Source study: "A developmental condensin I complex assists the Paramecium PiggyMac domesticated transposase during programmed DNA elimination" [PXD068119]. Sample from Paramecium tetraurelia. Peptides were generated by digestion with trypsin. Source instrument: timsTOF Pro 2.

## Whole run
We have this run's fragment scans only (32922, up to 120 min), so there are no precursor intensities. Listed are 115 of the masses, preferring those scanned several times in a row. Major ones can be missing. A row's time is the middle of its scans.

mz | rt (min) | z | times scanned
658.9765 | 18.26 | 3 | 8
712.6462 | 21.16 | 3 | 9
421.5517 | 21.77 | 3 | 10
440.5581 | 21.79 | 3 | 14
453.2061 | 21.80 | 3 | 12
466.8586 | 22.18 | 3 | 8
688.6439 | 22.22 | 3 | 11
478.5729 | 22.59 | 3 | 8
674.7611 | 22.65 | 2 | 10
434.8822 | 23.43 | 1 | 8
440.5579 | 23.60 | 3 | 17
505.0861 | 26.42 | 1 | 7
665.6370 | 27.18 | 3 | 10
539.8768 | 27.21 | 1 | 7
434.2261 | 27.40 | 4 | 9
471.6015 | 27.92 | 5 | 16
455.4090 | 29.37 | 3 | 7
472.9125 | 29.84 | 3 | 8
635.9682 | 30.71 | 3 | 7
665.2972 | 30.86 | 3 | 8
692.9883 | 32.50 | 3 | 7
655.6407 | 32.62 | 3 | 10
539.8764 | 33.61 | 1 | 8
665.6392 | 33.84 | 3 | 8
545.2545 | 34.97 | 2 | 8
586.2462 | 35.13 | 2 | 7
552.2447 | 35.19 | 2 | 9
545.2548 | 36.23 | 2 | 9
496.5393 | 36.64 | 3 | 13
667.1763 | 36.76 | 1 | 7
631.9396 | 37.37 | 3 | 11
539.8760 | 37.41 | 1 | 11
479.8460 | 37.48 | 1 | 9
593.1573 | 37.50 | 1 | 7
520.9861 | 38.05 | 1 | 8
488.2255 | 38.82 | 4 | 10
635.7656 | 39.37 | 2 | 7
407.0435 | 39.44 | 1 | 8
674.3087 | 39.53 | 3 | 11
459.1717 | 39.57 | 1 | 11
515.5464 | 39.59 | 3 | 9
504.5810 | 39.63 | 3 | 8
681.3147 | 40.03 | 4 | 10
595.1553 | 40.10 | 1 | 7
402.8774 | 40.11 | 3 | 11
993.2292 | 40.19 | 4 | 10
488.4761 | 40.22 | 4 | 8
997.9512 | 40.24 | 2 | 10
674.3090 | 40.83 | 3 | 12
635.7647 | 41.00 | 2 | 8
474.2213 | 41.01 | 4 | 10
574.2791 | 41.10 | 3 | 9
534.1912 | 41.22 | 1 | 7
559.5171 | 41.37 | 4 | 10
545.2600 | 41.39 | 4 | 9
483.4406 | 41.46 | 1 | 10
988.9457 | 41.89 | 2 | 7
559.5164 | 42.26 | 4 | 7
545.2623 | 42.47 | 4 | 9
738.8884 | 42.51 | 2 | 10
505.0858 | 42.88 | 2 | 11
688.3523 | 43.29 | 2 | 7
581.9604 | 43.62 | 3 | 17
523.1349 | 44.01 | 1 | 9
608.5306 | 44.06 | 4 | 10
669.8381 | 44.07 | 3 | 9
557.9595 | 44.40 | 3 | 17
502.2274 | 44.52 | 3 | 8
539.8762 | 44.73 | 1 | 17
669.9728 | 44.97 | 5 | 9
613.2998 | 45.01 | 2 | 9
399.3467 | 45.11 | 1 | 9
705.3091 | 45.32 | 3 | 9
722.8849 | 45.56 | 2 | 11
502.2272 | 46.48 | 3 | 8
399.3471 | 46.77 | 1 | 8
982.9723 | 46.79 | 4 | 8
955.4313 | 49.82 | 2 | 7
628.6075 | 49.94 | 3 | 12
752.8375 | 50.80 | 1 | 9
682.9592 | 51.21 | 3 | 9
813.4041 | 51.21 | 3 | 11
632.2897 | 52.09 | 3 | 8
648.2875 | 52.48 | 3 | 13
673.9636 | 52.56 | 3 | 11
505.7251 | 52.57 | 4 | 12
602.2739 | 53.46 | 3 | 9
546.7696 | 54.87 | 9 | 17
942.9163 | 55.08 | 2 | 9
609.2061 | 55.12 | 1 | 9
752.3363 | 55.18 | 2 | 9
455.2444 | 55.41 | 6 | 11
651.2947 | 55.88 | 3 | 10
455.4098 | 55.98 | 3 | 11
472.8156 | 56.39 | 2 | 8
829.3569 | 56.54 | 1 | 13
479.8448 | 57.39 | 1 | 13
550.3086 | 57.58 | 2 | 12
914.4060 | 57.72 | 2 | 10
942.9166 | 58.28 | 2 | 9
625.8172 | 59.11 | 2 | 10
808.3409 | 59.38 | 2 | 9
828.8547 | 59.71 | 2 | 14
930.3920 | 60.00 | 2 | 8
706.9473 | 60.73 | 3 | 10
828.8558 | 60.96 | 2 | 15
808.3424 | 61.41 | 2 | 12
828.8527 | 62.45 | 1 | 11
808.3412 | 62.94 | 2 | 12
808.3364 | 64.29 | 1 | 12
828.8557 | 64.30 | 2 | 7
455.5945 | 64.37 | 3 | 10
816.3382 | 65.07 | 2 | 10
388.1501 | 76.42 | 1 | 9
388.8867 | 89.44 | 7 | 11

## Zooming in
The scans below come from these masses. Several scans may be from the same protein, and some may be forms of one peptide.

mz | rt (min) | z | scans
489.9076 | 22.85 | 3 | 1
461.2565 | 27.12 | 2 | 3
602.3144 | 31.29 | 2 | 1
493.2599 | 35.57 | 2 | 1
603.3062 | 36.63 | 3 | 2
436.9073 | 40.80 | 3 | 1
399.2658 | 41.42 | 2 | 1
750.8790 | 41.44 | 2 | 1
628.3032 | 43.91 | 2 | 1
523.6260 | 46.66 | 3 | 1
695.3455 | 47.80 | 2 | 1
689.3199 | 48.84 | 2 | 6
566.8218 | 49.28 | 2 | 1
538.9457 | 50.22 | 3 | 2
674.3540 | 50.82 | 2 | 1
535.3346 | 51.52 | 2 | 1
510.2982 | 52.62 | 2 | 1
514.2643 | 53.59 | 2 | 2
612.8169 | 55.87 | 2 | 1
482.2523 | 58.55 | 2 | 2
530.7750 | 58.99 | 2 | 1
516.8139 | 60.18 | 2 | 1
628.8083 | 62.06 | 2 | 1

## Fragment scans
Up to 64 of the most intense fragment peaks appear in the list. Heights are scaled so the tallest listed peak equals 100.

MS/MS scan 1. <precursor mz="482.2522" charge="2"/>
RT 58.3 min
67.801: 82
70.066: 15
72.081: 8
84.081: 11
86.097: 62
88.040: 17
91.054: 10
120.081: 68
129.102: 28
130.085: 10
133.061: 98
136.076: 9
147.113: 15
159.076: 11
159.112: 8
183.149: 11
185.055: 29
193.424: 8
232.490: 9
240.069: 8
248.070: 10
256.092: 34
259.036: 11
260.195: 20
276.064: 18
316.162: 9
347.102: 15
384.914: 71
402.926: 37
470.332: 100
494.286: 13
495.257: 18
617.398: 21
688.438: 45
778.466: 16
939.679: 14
Ion assignments: 147.113: y1 +K | 260.195: y2 +L | 470.332: y4 +PI | 617.398: y5 +F | 688.438: y6 +A | 276.064: b2 +DC[Carbamidomethyl] | 347.102: b3 +A | 129.102: y1-H2O | 130.085: y1-NH3 | 88.040: a1 | 248.070: a2 | 316.162: int AFP | 70.066: P immonium | 84.081: K-NH3 immonium | 86.097: L/I immonium | 120.081: F immonium
Putative peptide: DC[Carbamidomethyl]AFPILK
ID confidence: 0.99
Other contenders: none close

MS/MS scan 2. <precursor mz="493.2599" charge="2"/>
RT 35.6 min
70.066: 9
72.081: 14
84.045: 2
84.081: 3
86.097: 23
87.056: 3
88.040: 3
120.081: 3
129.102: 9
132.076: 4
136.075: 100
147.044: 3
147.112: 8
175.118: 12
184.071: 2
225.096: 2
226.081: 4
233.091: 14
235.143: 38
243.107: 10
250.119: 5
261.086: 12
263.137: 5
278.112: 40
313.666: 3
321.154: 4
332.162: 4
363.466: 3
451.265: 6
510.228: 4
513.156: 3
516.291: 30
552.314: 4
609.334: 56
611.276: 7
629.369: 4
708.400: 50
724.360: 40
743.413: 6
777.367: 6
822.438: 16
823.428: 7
Ion assignments: 175.118: y1 +R | 451.265: y3 +IY | 552.314: y4 +T | 609.334: y5 +G | 708.400: y6 +V | 822.438: y7 +N | 278.112: b2 +YN | 321.154: y2-NH3 | 261.086: b2-NH3 | 250.119: a2 | 72.081: V immonium | 86.097: L/I immonium | 87.056: N immonium | 136.075: Y immonium
Putative peptide: YNVGTIYR
ID confidence: 0.99
Other contenders: none close

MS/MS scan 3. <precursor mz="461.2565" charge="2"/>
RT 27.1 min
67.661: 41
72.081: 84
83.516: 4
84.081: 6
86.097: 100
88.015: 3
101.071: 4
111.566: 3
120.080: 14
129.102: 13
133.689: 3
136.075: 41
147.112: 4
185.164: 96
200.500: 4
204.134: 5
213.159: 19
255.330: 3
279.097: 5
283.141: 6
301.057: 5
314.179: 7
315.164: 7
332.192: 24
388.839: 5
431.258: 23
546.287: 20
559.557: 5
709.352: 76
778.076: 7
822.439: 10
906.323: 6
Ion assignments: 147.112: y1 +K | 204.134: y2 +G | 332.192: y3 +Q | 431.258: y4 +V | 546.287: y5 +D | 709.352: y6 +Y | 822.439: y7 +L | 213.159: b2 +VL | 129.102: y1-H2O | 314.179: y3-H2O | 315.164: y3-NH3 | 185.164: a2 | 279.097: int YD | 72.081: V immonium | 84.081: K-NH3 immonium | 86.097: L/I immonium | 101.071: Q immonium | 136.075: Y immonium
Putative peptide: VLYDVQGK
ID confidence: 0.99
Other contenders: none close

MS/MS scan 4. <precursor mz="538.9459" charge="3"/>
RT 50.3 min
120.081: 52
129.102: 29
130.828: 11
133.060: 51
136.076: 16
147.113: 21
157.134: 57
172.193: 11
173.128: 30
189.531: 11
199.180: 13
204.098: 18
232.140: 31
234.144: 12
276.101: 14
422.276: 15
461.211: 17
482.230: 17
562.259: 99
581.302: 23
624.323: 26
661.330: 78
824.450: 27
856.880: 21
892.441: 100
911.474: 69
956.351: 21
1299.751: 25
Ion assignments: 232.140: y2 +GR | 461.211: y4 +ND | 562.259: y5 +T | 661.330: y6 +V | 624.323: y11 2+ | 482.230: b5 | 581.302: b6 +V | 129.102: a2 | 136.076: Y immonium
Putative peptide: VGPNNVPYIVTNDGR
ID confidence: 0.99
Other contenders: none close

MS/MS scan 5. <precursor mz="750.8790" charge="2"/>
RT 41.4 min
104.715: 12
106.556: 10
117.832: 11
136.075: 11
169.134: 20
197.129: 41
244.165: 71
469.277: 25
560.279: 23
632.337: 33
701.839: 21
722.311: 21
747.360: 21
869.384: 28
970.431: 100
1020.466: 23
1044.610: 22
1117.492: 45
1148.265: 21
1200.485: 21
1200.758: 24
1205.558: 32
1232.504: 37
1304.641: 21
Ion assignments: 244.165: y2 +PK | 469.277: y4 +PQ | 632.337: y5 +Y | 747.360: y6 +D | 1020.466: y8 +C[Carbamidomethyl]I | 1205.558: y10 +GQ | 1304.641: y11 +V | 197.129: b2 +VP | 169.134: a2 | 136.075: Y immonium
Putative peptide: VPVGQC[Carbamidomethyl]IDYPQPK
ID confidence: 0.99
Other contenders: none close

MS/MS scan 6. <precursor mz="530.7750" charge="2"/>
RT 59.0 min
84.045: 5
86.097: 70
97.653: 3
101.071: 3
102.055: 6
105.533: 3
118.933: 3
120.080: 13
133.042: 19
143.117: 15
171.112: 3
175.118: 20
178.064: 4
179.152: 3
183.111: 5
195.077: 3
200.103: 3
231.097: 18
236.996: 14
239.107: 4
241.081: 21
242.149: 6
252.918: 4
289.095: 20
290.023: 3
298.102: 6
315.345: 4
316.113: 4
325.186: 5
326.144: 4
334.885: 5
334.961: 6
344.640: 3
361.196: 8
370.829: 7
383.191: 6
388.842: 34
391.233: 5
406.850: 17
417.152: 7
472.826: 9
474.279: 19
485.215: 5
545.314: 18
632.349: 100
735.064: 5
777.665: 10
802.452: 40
Ion assignments: 175.118: y1 +R | 361.196: y2 +W | 474.279: y3 +L | 545.314: y4 +A | 632.349: y5 +S | 802.452: y7 +GL | 316.113: b3 +EEG | 241.081: b2-H2O | 298.102: b3-H2O | 102.055: a1 | 231.097: a2 | 143.117: int GL-CO | 171.112: int GL | 84.045: E-H2O immonium | 86.097: L/I immonium
Putative peptide: EEGLSALWR
ID confidence: 0.99
Other contenders: none close

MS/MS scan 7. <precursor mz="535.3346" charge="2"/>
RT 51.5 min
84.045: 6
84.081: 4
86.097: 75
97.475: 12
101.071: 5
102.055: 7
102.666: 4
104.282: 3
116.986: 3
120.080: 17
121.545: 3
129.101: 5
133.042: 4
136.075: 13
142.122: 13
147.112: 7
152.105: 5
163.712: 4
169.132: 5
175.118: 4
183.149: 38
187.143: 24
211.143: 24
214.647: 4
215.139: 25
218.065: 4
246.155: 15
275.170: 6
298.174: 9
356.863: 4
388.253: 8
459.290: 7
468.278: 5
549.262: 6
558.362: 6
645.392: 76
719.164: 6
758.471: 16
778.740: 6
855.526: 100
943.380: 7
Ion assignments: 147.112: y1 +K | 275.170: y2 +Q | 388.253: y3 +L | 459.290: y4 +A | 558.362: y5 +V | 645.392: y6 +S | 758.471: y7 +L | 855.526: y8 +P | 215.139: b2 +LT | 129.101: y1-H2O | 187.143: a2 | 183.149: int PL-CO | 211.143: int PL | 298.174: int PLS | 468.278: int PLSVA | 84.045: Q-NH3 immonium | 84.081: K-NH3 immonium | 86.097: L/I immonium | 101.071: Q immonium
Putative peptide: LTPLSVALQK
ID confidence: 0.99
Other contenders: none close

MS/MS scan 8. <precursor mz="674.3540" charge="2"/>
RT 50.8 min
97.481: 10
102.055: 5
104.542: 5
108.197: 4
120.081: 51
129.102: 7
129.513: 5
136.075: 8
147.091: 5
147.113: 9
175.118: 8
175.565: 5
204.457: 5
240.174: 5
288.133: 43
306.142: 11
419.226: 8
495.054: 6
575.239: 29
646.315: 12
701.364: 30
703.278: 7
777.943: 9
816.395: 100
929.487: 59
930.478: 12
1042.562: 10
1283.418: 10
Ion assignments: 175.118: y1 +R | 701.364: y6 | 816.395: y7 +D | 929.487: y8 +I | 1042.562: y9 +L | 306.142: b3 +GTF | 419.226: b4 +L | 288.133: b3-H2O | 120.081: F immonium
Putative peptide: GTFLIDGNQNLR
ID confidence: 0.90
Other contenders: none close

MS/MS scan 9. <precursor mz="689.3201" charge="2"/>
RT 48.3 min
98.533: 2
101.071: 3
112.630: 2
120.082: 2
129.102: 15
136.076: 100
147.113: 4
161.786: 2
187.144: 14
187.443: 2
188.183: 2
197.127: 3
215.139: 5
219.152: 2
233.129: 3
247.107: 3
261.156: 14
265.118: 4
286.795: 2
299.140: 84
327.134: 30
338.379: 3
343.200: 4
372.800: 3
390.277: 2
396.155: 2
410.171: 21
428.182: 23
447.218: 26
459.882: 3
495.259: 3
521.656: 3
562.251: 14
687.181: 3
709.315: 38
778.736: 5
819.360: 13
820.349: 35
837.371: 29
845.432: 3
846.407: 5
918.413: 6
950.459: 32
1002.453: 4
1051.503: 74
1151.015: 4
Ion assignments: 147.113: y1 +K | 261.156: y2 +N | 447.218: y4 +GE | 562.251: y5 +D | 709.315: y6 +F | 837.371: y7 +Q | 950.459: y8 +I | 1051.503: y9 +T | 327.134: b2 +YY | 428.182: b3 +T | 129.102: y1-H2O | 819.360: y7-H2O | 820.349: y7-NH3 | 410.171: b3-H2O | 299.140: a2 | 187.144: int TI-CO | 197.127: int TI-H2O | 215.139: int TI | 247.107: int YT-H2O | 265.118: int YT | 343.200: int TIQ | 101.071: Q immonium | 120.082: F immonium | 136.076: Y immonium
Putative peptide: YYTIQFDGENK
ID confidence: 0.60
Other contenders: YYTIQFDNDAK [0.35]
Different peptides fit this precursor.

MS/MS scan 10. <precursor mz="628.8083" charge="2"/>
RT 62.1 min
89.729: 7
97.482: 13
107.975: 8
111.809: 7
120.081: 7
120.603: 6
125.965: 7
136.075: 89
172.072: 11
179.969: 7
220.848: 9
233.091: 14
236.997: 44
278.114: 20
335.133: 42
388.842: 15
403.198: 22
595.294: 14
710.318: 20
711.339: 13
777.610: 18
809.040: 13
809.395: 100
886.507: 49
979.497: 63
Ion assignments: 595.294: y4 | 710.318: y5 +D | 809.395: y6 +V | 979.497: y8 +GI | 278.114: b2 +YN | 335.133: b3 +G | 172.072: int NG | 120.081: F immonium | 136.075: Y immonium
Putative peptide: YNGIVDC[Carbamidomethyl]FIR
ID confidence: 0.99
Other contenders: none close

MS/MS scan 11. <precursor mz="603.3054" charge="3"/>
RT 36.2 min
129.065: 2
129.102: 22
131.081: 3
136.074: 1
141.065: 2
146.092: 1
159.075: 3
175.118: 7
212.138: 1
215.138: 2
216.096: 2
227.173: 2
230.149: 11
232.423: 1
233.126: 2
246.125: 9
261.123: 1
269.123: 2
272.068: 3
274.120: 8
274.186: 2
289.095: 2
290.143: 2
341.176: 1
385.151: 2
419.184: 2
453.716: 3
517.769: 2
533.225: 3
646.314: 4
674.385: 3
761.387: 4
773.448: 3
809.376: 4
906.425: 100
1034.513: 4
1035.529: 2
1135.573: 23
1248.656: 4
Ion assignments: 175.118: y1 +R | 290.143: y2 +D | 419.184: y3 +E | 533.225: y4 +N | 646.314: y5 +L | 809.376: y6 +Y | 906.425: y7 +P | 453.716: y7 2+ | 1034.513: y8 +K | 517.769: y8 2+ | 1135.573: y9 +T | 1248.656: y10 +I | 761.387: y12 2+ +C[Carbamidomethyl]I | 159.075: b2 +AS | 141.065: b2-H2O | 269.123: b3-H2O | 131.081: a2 | 212.138: int TK-H2O | 215.138: int IT | 216.096: int SQ | 227.173: int II | 230.149: int TK | 233.126: int PY-CO | 246.125: int C[Carbamidomethyl]I-CO | 261.123: int PY | 274.120: int C[Carbamidomethyl]I | 289.095: int QC[Carbamidomethyl] | 136.074: Y immonium
Putative peptide: ASQC[Carbamidomethyl]IITKPYLNEDR
ID confidence: 0.99
Other contenders: none close

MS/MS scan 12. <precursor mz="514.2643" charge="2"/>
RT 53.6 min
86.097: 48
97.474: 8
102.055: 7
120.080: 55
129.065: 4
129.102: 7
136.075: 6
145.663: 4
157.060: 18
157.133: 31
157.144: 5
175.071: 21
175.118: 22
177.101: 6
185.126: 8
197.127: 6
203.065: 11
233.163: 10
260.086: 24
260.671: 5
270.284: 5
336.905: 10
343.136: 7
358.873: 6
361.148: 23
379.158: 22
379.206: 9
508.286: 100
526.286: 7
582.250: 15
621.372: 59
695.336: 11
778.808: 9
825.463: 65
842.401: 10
Ion assignments: 175.118: y1 +R | 508.286: y4 +GLY | 621.372: y5 +I | 825.463: y7 +GF | 203.065: b2 +SD | 260.086: b3 +G | 175.071: a2 | 86.097: L/I immonium | 120.080: F immonium | 136.075: Y immonium
Putative peptide: SDGFIGLYR
ID confidence: 0.99
Other contenders: none close

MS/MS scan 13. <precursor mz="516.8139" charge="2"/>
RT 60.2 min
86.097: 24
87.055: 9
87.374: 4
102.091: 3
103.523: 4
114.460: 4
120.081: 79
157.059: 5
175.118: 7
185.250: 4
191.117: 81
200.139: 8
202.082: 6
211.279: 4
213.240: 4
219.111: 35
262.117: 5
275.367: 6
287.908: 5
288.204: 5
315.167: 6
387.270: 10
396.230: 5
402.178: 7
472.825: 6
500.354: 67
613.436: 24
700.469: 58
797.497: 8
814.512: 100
Ion assignments: 175.118: y1 +R | 288.204: y2 +I | 387.270: y3 +V | 500.354: y4 +I | 613.436: y5 +L | 700.469: y6 +S | 814.512: y7 +N | 219.111: b2 +AF | 402.178: b4-H2O | 191.117: a2 | 202.082: int NS | 262.117: int FN | 315.167: int NSL | 86.097: L/I immonium | 87.055: N immonium | 120.081: F immonium
Putative peptide: AFNSLIVIR
ID confidence: 0.99
Other contenders: none close

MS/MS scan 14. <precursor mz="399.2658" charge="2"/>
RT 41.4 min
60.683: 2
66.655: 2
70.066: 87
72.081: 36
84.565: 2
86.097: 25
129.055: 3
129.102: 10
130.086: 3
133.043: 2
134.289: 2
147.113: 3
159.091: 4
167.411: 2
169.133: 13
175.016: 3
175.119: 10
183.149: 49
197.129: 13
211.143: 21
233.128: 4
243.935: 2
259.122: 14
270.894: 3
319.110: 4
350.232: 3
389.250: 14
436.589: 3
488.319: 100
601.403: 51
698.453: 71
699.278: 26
Ion assignments: 175.119: y1 +R | 389.250: y3 +TL | 488.319: y4 +V | 601.403: y5 +I | 698.453: y6 +P | 197.129: b2 +VP | 169.133: a2 | 183.149: int PI-CO | 211.143: int PI | 70.066: P immonium | 72.081: V immonium | 86.097: L/I immonium
Putative peptide: VPIVTLR
ID confidence: 0.99
Other contenders: none close

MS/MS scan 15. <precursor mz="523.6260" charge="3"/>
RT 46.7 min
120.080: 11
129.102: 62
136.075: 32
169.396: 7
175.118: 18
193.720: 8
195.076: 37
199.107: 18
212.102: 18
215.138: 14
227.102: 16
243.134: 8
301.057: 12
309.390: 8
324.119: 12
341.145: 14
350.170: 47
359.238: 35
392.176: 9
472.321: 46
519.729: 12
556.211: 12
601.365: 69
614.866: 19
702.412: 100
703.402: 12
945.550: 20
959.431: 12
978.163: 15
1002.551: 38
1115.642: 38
Ion assignments: 175.118: y1 +R | 359.238: y3 +AI | 472.321: y4 +L | 601.365: y5 +E | 702.412: y6 +T | 1002.551: y9 +GDK | 1115.642: y10 +L | 614.866: y11 2+ +I | 212.102: b2 +NP | 341.145: b3 +E | 195.076: b2-NH3 | 324.119: b3-NH3 | 199.107: int PE-CO | 215.138: int EI-CO | 227.102: int PE | 243.134: int EI
Putative peptide: NPEILGDKTELAIR
ID confidence: 0.99
Other contenders: none close

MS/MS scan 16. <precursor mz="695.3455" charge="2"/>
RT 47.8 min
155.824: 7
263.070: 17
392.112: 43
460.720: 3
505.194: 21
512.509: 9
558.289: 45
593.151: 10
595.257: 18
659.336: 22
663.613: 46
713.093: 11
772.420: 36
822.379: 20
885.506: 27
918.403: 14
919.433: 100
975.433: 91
Ion assignments: 558.289: y5 | 659.336: y6 +T | 772.420: y7 +L | 885.506: y8 +L | 263.070: b2 +M[Oxidation]D | 392.112: b3 +E | 505.194: b4 +L
Putative peptide: M[Oxidation]DELLLTPEGQK
ID confidence: 0.90
Other contenders: none close

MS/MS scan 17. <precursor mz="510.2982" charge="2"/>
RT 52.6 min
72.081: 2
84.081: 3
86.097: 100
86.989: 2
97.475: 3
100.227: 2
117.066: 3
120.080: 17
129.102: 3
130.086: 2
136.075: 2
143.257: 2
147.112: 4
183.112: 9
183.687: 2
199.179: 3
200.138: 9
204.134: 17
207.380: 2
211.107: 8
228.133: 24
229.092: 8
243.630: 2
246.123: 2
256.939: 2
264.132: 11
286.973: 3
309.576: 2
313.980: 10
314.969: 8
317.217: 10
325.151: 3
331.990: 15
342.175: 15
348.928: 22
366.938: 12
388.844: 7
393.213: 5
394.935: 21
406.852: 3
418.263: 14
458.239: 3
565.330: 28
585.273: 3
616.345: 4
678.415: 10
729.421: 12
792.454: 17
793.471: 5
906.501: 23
Ion assignments: 147.112: y1 +K | 204.134: y2 +G | 317.217: y3 +I | 418.263: y4 +T | 565.330: y5 +F | 678.415: y6 +I | 792.454: y7 +N | 906.501: y8 +N | 228.133: b2 +IN | 342.175: b3 +N | 129.102: y1-H2O | 130.086: y1-NH3 | 211.107: b2-NH3 | 325.151: b3-NH3 | 200.138: a2 | 229.092: int NN | 84.081: K-NH3 immonium | 86.097: L/I immonium | 120.080: F immonium
Putative peptide: INNIFTIGK
ID confidence: 0.99
Other contenders: none close

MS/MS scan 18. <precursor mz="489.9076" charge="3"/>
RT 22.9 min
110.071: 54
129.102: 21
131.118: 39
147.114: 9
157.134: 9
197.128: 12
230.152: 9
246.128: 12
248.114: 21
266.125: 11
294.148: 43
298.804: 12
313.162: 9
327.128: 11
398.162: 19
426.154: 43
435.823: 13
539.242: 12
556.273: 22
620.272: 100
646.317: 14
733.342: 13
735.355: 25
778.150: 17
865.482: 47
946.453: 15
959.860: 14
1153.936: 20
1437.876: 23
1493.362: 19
Ion assignments: 147.114: y1 +K | 294.148: y2 +M[Oxidation] | 620.272: y5 +PND | 733.342: y6 +I | 539.242: b5 | 735.355: b7 +PV | 129.102: y1-H2O | 230.152: y2-CH4SO | 556.273: y5-CH4SO | 865.482: y8-CH4SO | 246.128: a2 | 266.125: int GAH | 327.128: int PND | 426.154: int C[Carbamidomethyl]GAH | 110.071: H immonium
Putative peptide: LC[Carbamidomethyl]GAHPVIPNDM[Oxidation]K
ID confidence: 0.90
Other contenders: none close

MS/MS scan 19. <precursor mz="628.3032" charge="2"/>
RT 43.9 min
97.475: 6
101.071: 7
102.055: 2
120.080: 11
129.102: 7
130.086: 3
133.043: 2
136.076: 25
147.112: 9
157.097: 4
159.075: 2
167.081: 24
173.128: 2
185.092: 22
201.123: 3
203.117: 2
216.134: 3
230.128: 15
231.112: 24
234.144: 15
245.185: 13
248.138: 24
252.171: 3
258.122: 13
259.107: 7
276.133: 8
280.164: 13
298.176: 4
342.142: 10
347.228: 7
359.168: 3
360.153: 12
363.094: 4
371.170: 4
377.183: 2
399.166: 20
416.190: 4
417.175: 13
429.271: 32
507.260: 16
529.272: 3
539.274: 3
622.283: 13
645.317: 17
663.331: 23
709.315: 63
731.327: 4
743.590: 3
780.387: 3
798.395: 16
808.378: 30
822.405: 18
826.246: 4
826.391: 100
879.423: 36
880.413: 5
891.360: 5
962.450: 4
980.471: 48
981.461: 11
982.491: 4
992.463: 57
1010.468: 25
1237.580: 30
Ion assignments: 147.112: y1 +K | 234.144: y2 +S | 347.228: y3 +L | 507.260: y4 +C[Carbamidomethyl] | 622.283: y5 +D | 709.315: y6 +S | 822.405: y7 +L | 879.423: y8 +G | 980.471: y9 +T | 276.133: b2 +QF | 377.183: b3 +T | 129.102: y1-H2O | 130.086: y1-NH3 | 216.134: y2-H2O | 962.450: y9-H2O | 258.122: b2-H2O | 259.107: b2-NH3 | 359.168: b3-H2O | 360.153: b3-NH3 | 416.190: b4-H2O | 417.175: b4-NH3 | 529.272: b5-H2O | 731.327: b7-H2O | 891.360: b8-H2O | 101.071: a1 | 248.138: a2 | 363.094: int SDC[Carbamidomethyl] | 120.080: F immonium | 133.043: C(cam) immonium
Putative peptide: QFTGLSDC[Carbamidomethyl]LSK
ID confidence: 0.99
Other contenders: none close

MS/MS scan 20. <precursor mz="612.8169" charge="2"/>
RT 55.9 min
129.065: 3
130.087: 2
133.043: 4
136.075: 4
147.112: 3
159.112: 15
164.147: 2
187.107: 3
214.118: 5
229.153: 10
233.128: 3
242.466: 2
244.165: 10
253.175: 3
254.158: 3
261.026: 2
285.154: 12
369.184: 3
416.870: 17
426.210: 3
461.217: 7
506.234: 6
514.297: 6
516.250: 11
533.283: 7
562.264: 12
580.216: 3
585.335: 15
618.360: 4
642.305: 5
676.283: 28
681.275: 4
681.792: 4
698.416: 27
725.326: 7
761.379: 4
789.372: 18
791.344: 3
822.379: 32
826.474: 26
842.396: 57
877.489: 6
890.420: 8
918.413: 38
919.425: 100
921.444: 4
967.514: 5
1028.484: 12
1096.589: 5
Ion assignments: none
Putative peptide: unknown

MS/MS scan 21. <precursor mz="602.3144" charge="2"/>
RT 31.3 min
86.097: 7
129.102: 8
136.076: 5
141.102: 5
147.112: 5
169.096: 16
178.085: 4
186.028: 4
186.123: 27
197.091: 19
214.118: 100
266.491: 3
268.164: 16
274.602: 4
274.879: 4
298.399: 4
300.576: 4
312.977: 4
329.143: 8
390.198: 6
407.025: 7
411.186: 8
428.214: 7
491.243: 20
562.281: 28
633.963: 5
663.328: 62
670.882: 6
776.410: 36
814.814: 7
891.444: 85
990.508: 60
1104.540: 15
Ion assignments: 147.112: y1 +K | 390.198: y3 +NE | 491.243: y4 +T | 562.281: y5 +A | 663.328: y6 +T | 776.410: y7 +L | 891.444: y8 +D | 990.508: y9 +V | 1104.540: y10 +N | 214.118: b2 +VN | 428.214: b4 +VD | 129.102: y1-H2O | 197.091: b2-NH3 | 411.186: b4-NH3 | 186.123: a2 | 329.143: int NVD | 86.097: L/I immonium
Putative peptide: VNVDLTATNEK
ID confidence: 0.99
Other contenders: none close

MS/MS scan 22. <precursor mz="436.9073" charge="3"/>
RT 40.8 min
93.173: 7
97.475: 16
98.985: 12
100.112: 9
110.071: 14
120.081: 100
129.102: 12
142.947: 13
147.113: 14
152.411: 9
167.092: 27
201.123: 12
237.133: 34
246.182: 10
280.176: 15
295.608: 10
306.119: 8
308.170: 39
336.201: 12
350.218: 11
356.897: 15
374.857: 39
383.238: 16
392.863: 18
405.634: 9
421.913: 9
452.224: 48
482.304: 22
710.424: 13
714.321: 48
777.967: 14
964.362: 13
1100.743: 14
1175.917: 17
Ion assignments: 147.113: y1 +K | 246.182: y2 +V | 383.238: y3 +H | 482.304: y4 +V | 710.424: y6 +DI | 308.170: b2 +H[Carbamidomethyl]L | 452.224: b4 +GS | 714.321: b6 +FD | 129.102: y1-H2O | 167.092: a1 | 280.176: a2 | 237.133: int VH | 336.201: int VHV | 350.218: int IVH | 110.071: H immonium | 120.081: F immonium
Putative peptide: H[Carbamidomethyl]LGSFDIVHVK
ID confidence: 0.40
Other contenders: [Carbamidomethyl]-HLGSFDIVHVK [0.35]; anything else [0.25]
Same sequence; the site is what is uncertain.

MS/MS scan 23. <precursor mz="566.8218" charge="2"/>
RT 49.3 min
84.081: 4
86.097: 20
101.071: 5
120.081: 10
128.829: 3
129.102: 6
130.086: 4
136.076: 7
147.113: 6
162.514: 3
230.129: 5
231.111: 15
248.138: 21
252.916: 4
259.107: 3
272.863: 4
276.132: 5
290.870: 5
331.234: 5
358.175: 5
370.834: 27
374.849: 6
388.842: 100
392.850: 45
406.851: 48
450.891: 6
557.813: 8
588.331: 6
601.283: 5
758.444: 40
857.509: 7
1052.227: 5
Ion assignments: 147.113: y1 +K | 331.234: y3 +IA | 588.331: y5 +QE | 758.444: y7 +GI | 857.509: y8 +V | 276.132: b2 +QF | 129.102: y1-H2O | 130.086: y1-NH3 | 259.107: b2-NH3 | 358.175: b3-NH3 | 101.071: a1 | 248.138: a2 | 557.813: prec-H2O 2+ | 84.081: K-NH3 immonium | 86.097: L/I immonium | 120.081: F immonium
Putative peptide: QFVGIQEIAK
ID confidence: 0.90
Other contenders: none close

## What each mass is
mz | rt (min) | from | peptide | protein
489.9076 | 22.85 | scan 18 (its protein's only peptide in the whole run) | LC[Carbamidomethyl]GAHPVIPNDM[Oxidation]K | Uncharacterized protein (A0BWN0) (rests on one peptide)
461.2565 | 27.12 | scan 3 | VLYDVQGK | Uncharacterized protein (A0DHZ2)
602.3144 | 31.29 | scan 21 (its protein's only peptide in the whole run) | VNVDLTATNEK | Trichocyst matrix protein (A0DRE7) (rests on one peptide)
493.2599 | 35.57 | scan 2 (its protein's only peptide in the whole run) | YNVGTIYR | asparagine--tRNA ligase (A0E106) (rests on one peptide)
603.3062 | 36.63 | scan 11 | ASQC[Carbamidomethyl]IITKPYLNEDR | KOW domain-containing protein (A0E951)
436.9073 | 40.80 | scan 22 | H[Carbamidomethyl]LGSFDIVHVK (only a guess) | Uncharacterized protein (A0DHZ2), if the peptide is right
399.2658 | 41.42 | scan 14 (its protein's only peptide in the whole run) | VPIVTLR | H-type lectin domain-containing protein (A0BS19) (rests on one peptide)
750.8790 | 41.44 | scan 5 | VPVGQC[Carbamidomethyl]IDYPQPK | Poly [ADP-ribose] polymerase (A0BYL4)
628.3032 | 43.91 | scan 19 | QFTGLSDC[Carbamidomethyl]LSK | ADP,ATP carrier protein (A0BX73)
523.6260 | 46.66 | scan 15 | NPEILGDKTELAIR | Histidine kinase/HSP90-like ATPase domain-containing protein (A0CNZ3)
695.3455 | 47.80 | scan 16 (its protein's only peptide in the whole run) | M[Oxidation]DELLLTPEGQK | GSPATT00029903001 (or a close relative) (rests on one peptide)
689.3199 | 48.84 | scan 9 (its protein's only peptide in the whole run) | YYTIQFDGENK (uncertain) | Profilin (A0C7J8), if the peptide is right (rests on one peptide)
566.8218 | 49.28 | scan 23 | QFVGIQEIAK | P-type ATPase A domain-containing protein (A0CVG1)
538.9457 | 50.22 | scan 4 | VGPNNVPYIVTNDGR | a variant or close relative of Uncharacterized protein (A0DHZ2)
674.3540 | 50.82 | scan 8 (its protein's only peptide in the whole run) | GTFLIDGNQNLR | thioredoxin-dependent peroxiredoxin (A0C8B6) (rests on one peptide)
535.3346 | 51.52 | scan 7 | LTPLSVALQK | Poly [ADP-ribose] polymerase (A0BYL4)
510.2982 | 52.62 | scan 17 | INNIFTIGK | Uncharacterized protein (A0DHZ2)
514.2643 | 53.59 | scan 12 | SDGFIGLYR | ADP,ATP carrier protein (A0BX73)
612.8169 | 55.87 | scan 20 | unlabelled | -
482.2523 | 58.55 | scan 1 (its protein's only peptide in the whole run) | DC[Carbamidomethyl]AFPILK | Malate dehydrogenase (A0C8S6) (rests on one peptide)
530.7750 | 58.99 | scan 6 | EEGLSALWR | ADP,ATP carrier protein (A0BX73)
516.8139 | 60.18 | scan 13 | AFNSLIVIR | P-type ATPase A domain-containing protein (A0CVG1)
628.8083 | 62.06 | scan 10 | YNGIVDC[Carbamidomethyl]FIR | ADP,ATP carrier protein (A0BX73)

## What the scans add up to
- Scans 3, 4 and 17: 3 peptides of Uncharacterized protein (GSPATT00017030001, A0DHZ2) or of its close relatives. Scan 22 may belong here too.
- Scans 5 and 7: 2 peptides of Poly [ADP-ribose] polymerase (GSPATT00033484001, A0BYL4). These scans cover residues 791-800 and 2482-2494 of its 2537 residues.
- Scans 6, 10, 12 and 19: 4 peptides of ADP,ATP carrier protein (GSPATT00032993001, A0BX73). These scans cover residues 267-276, 280-288, 367-377 and 381-389 of its 521 residues.
- Scans 13 and 23: 2 peptides of P-type ATPase A domain-containing protein (GSPATT00010946001, A0CVG1). These scans cover residues 5-14 and 16-24 of its 1323 residues.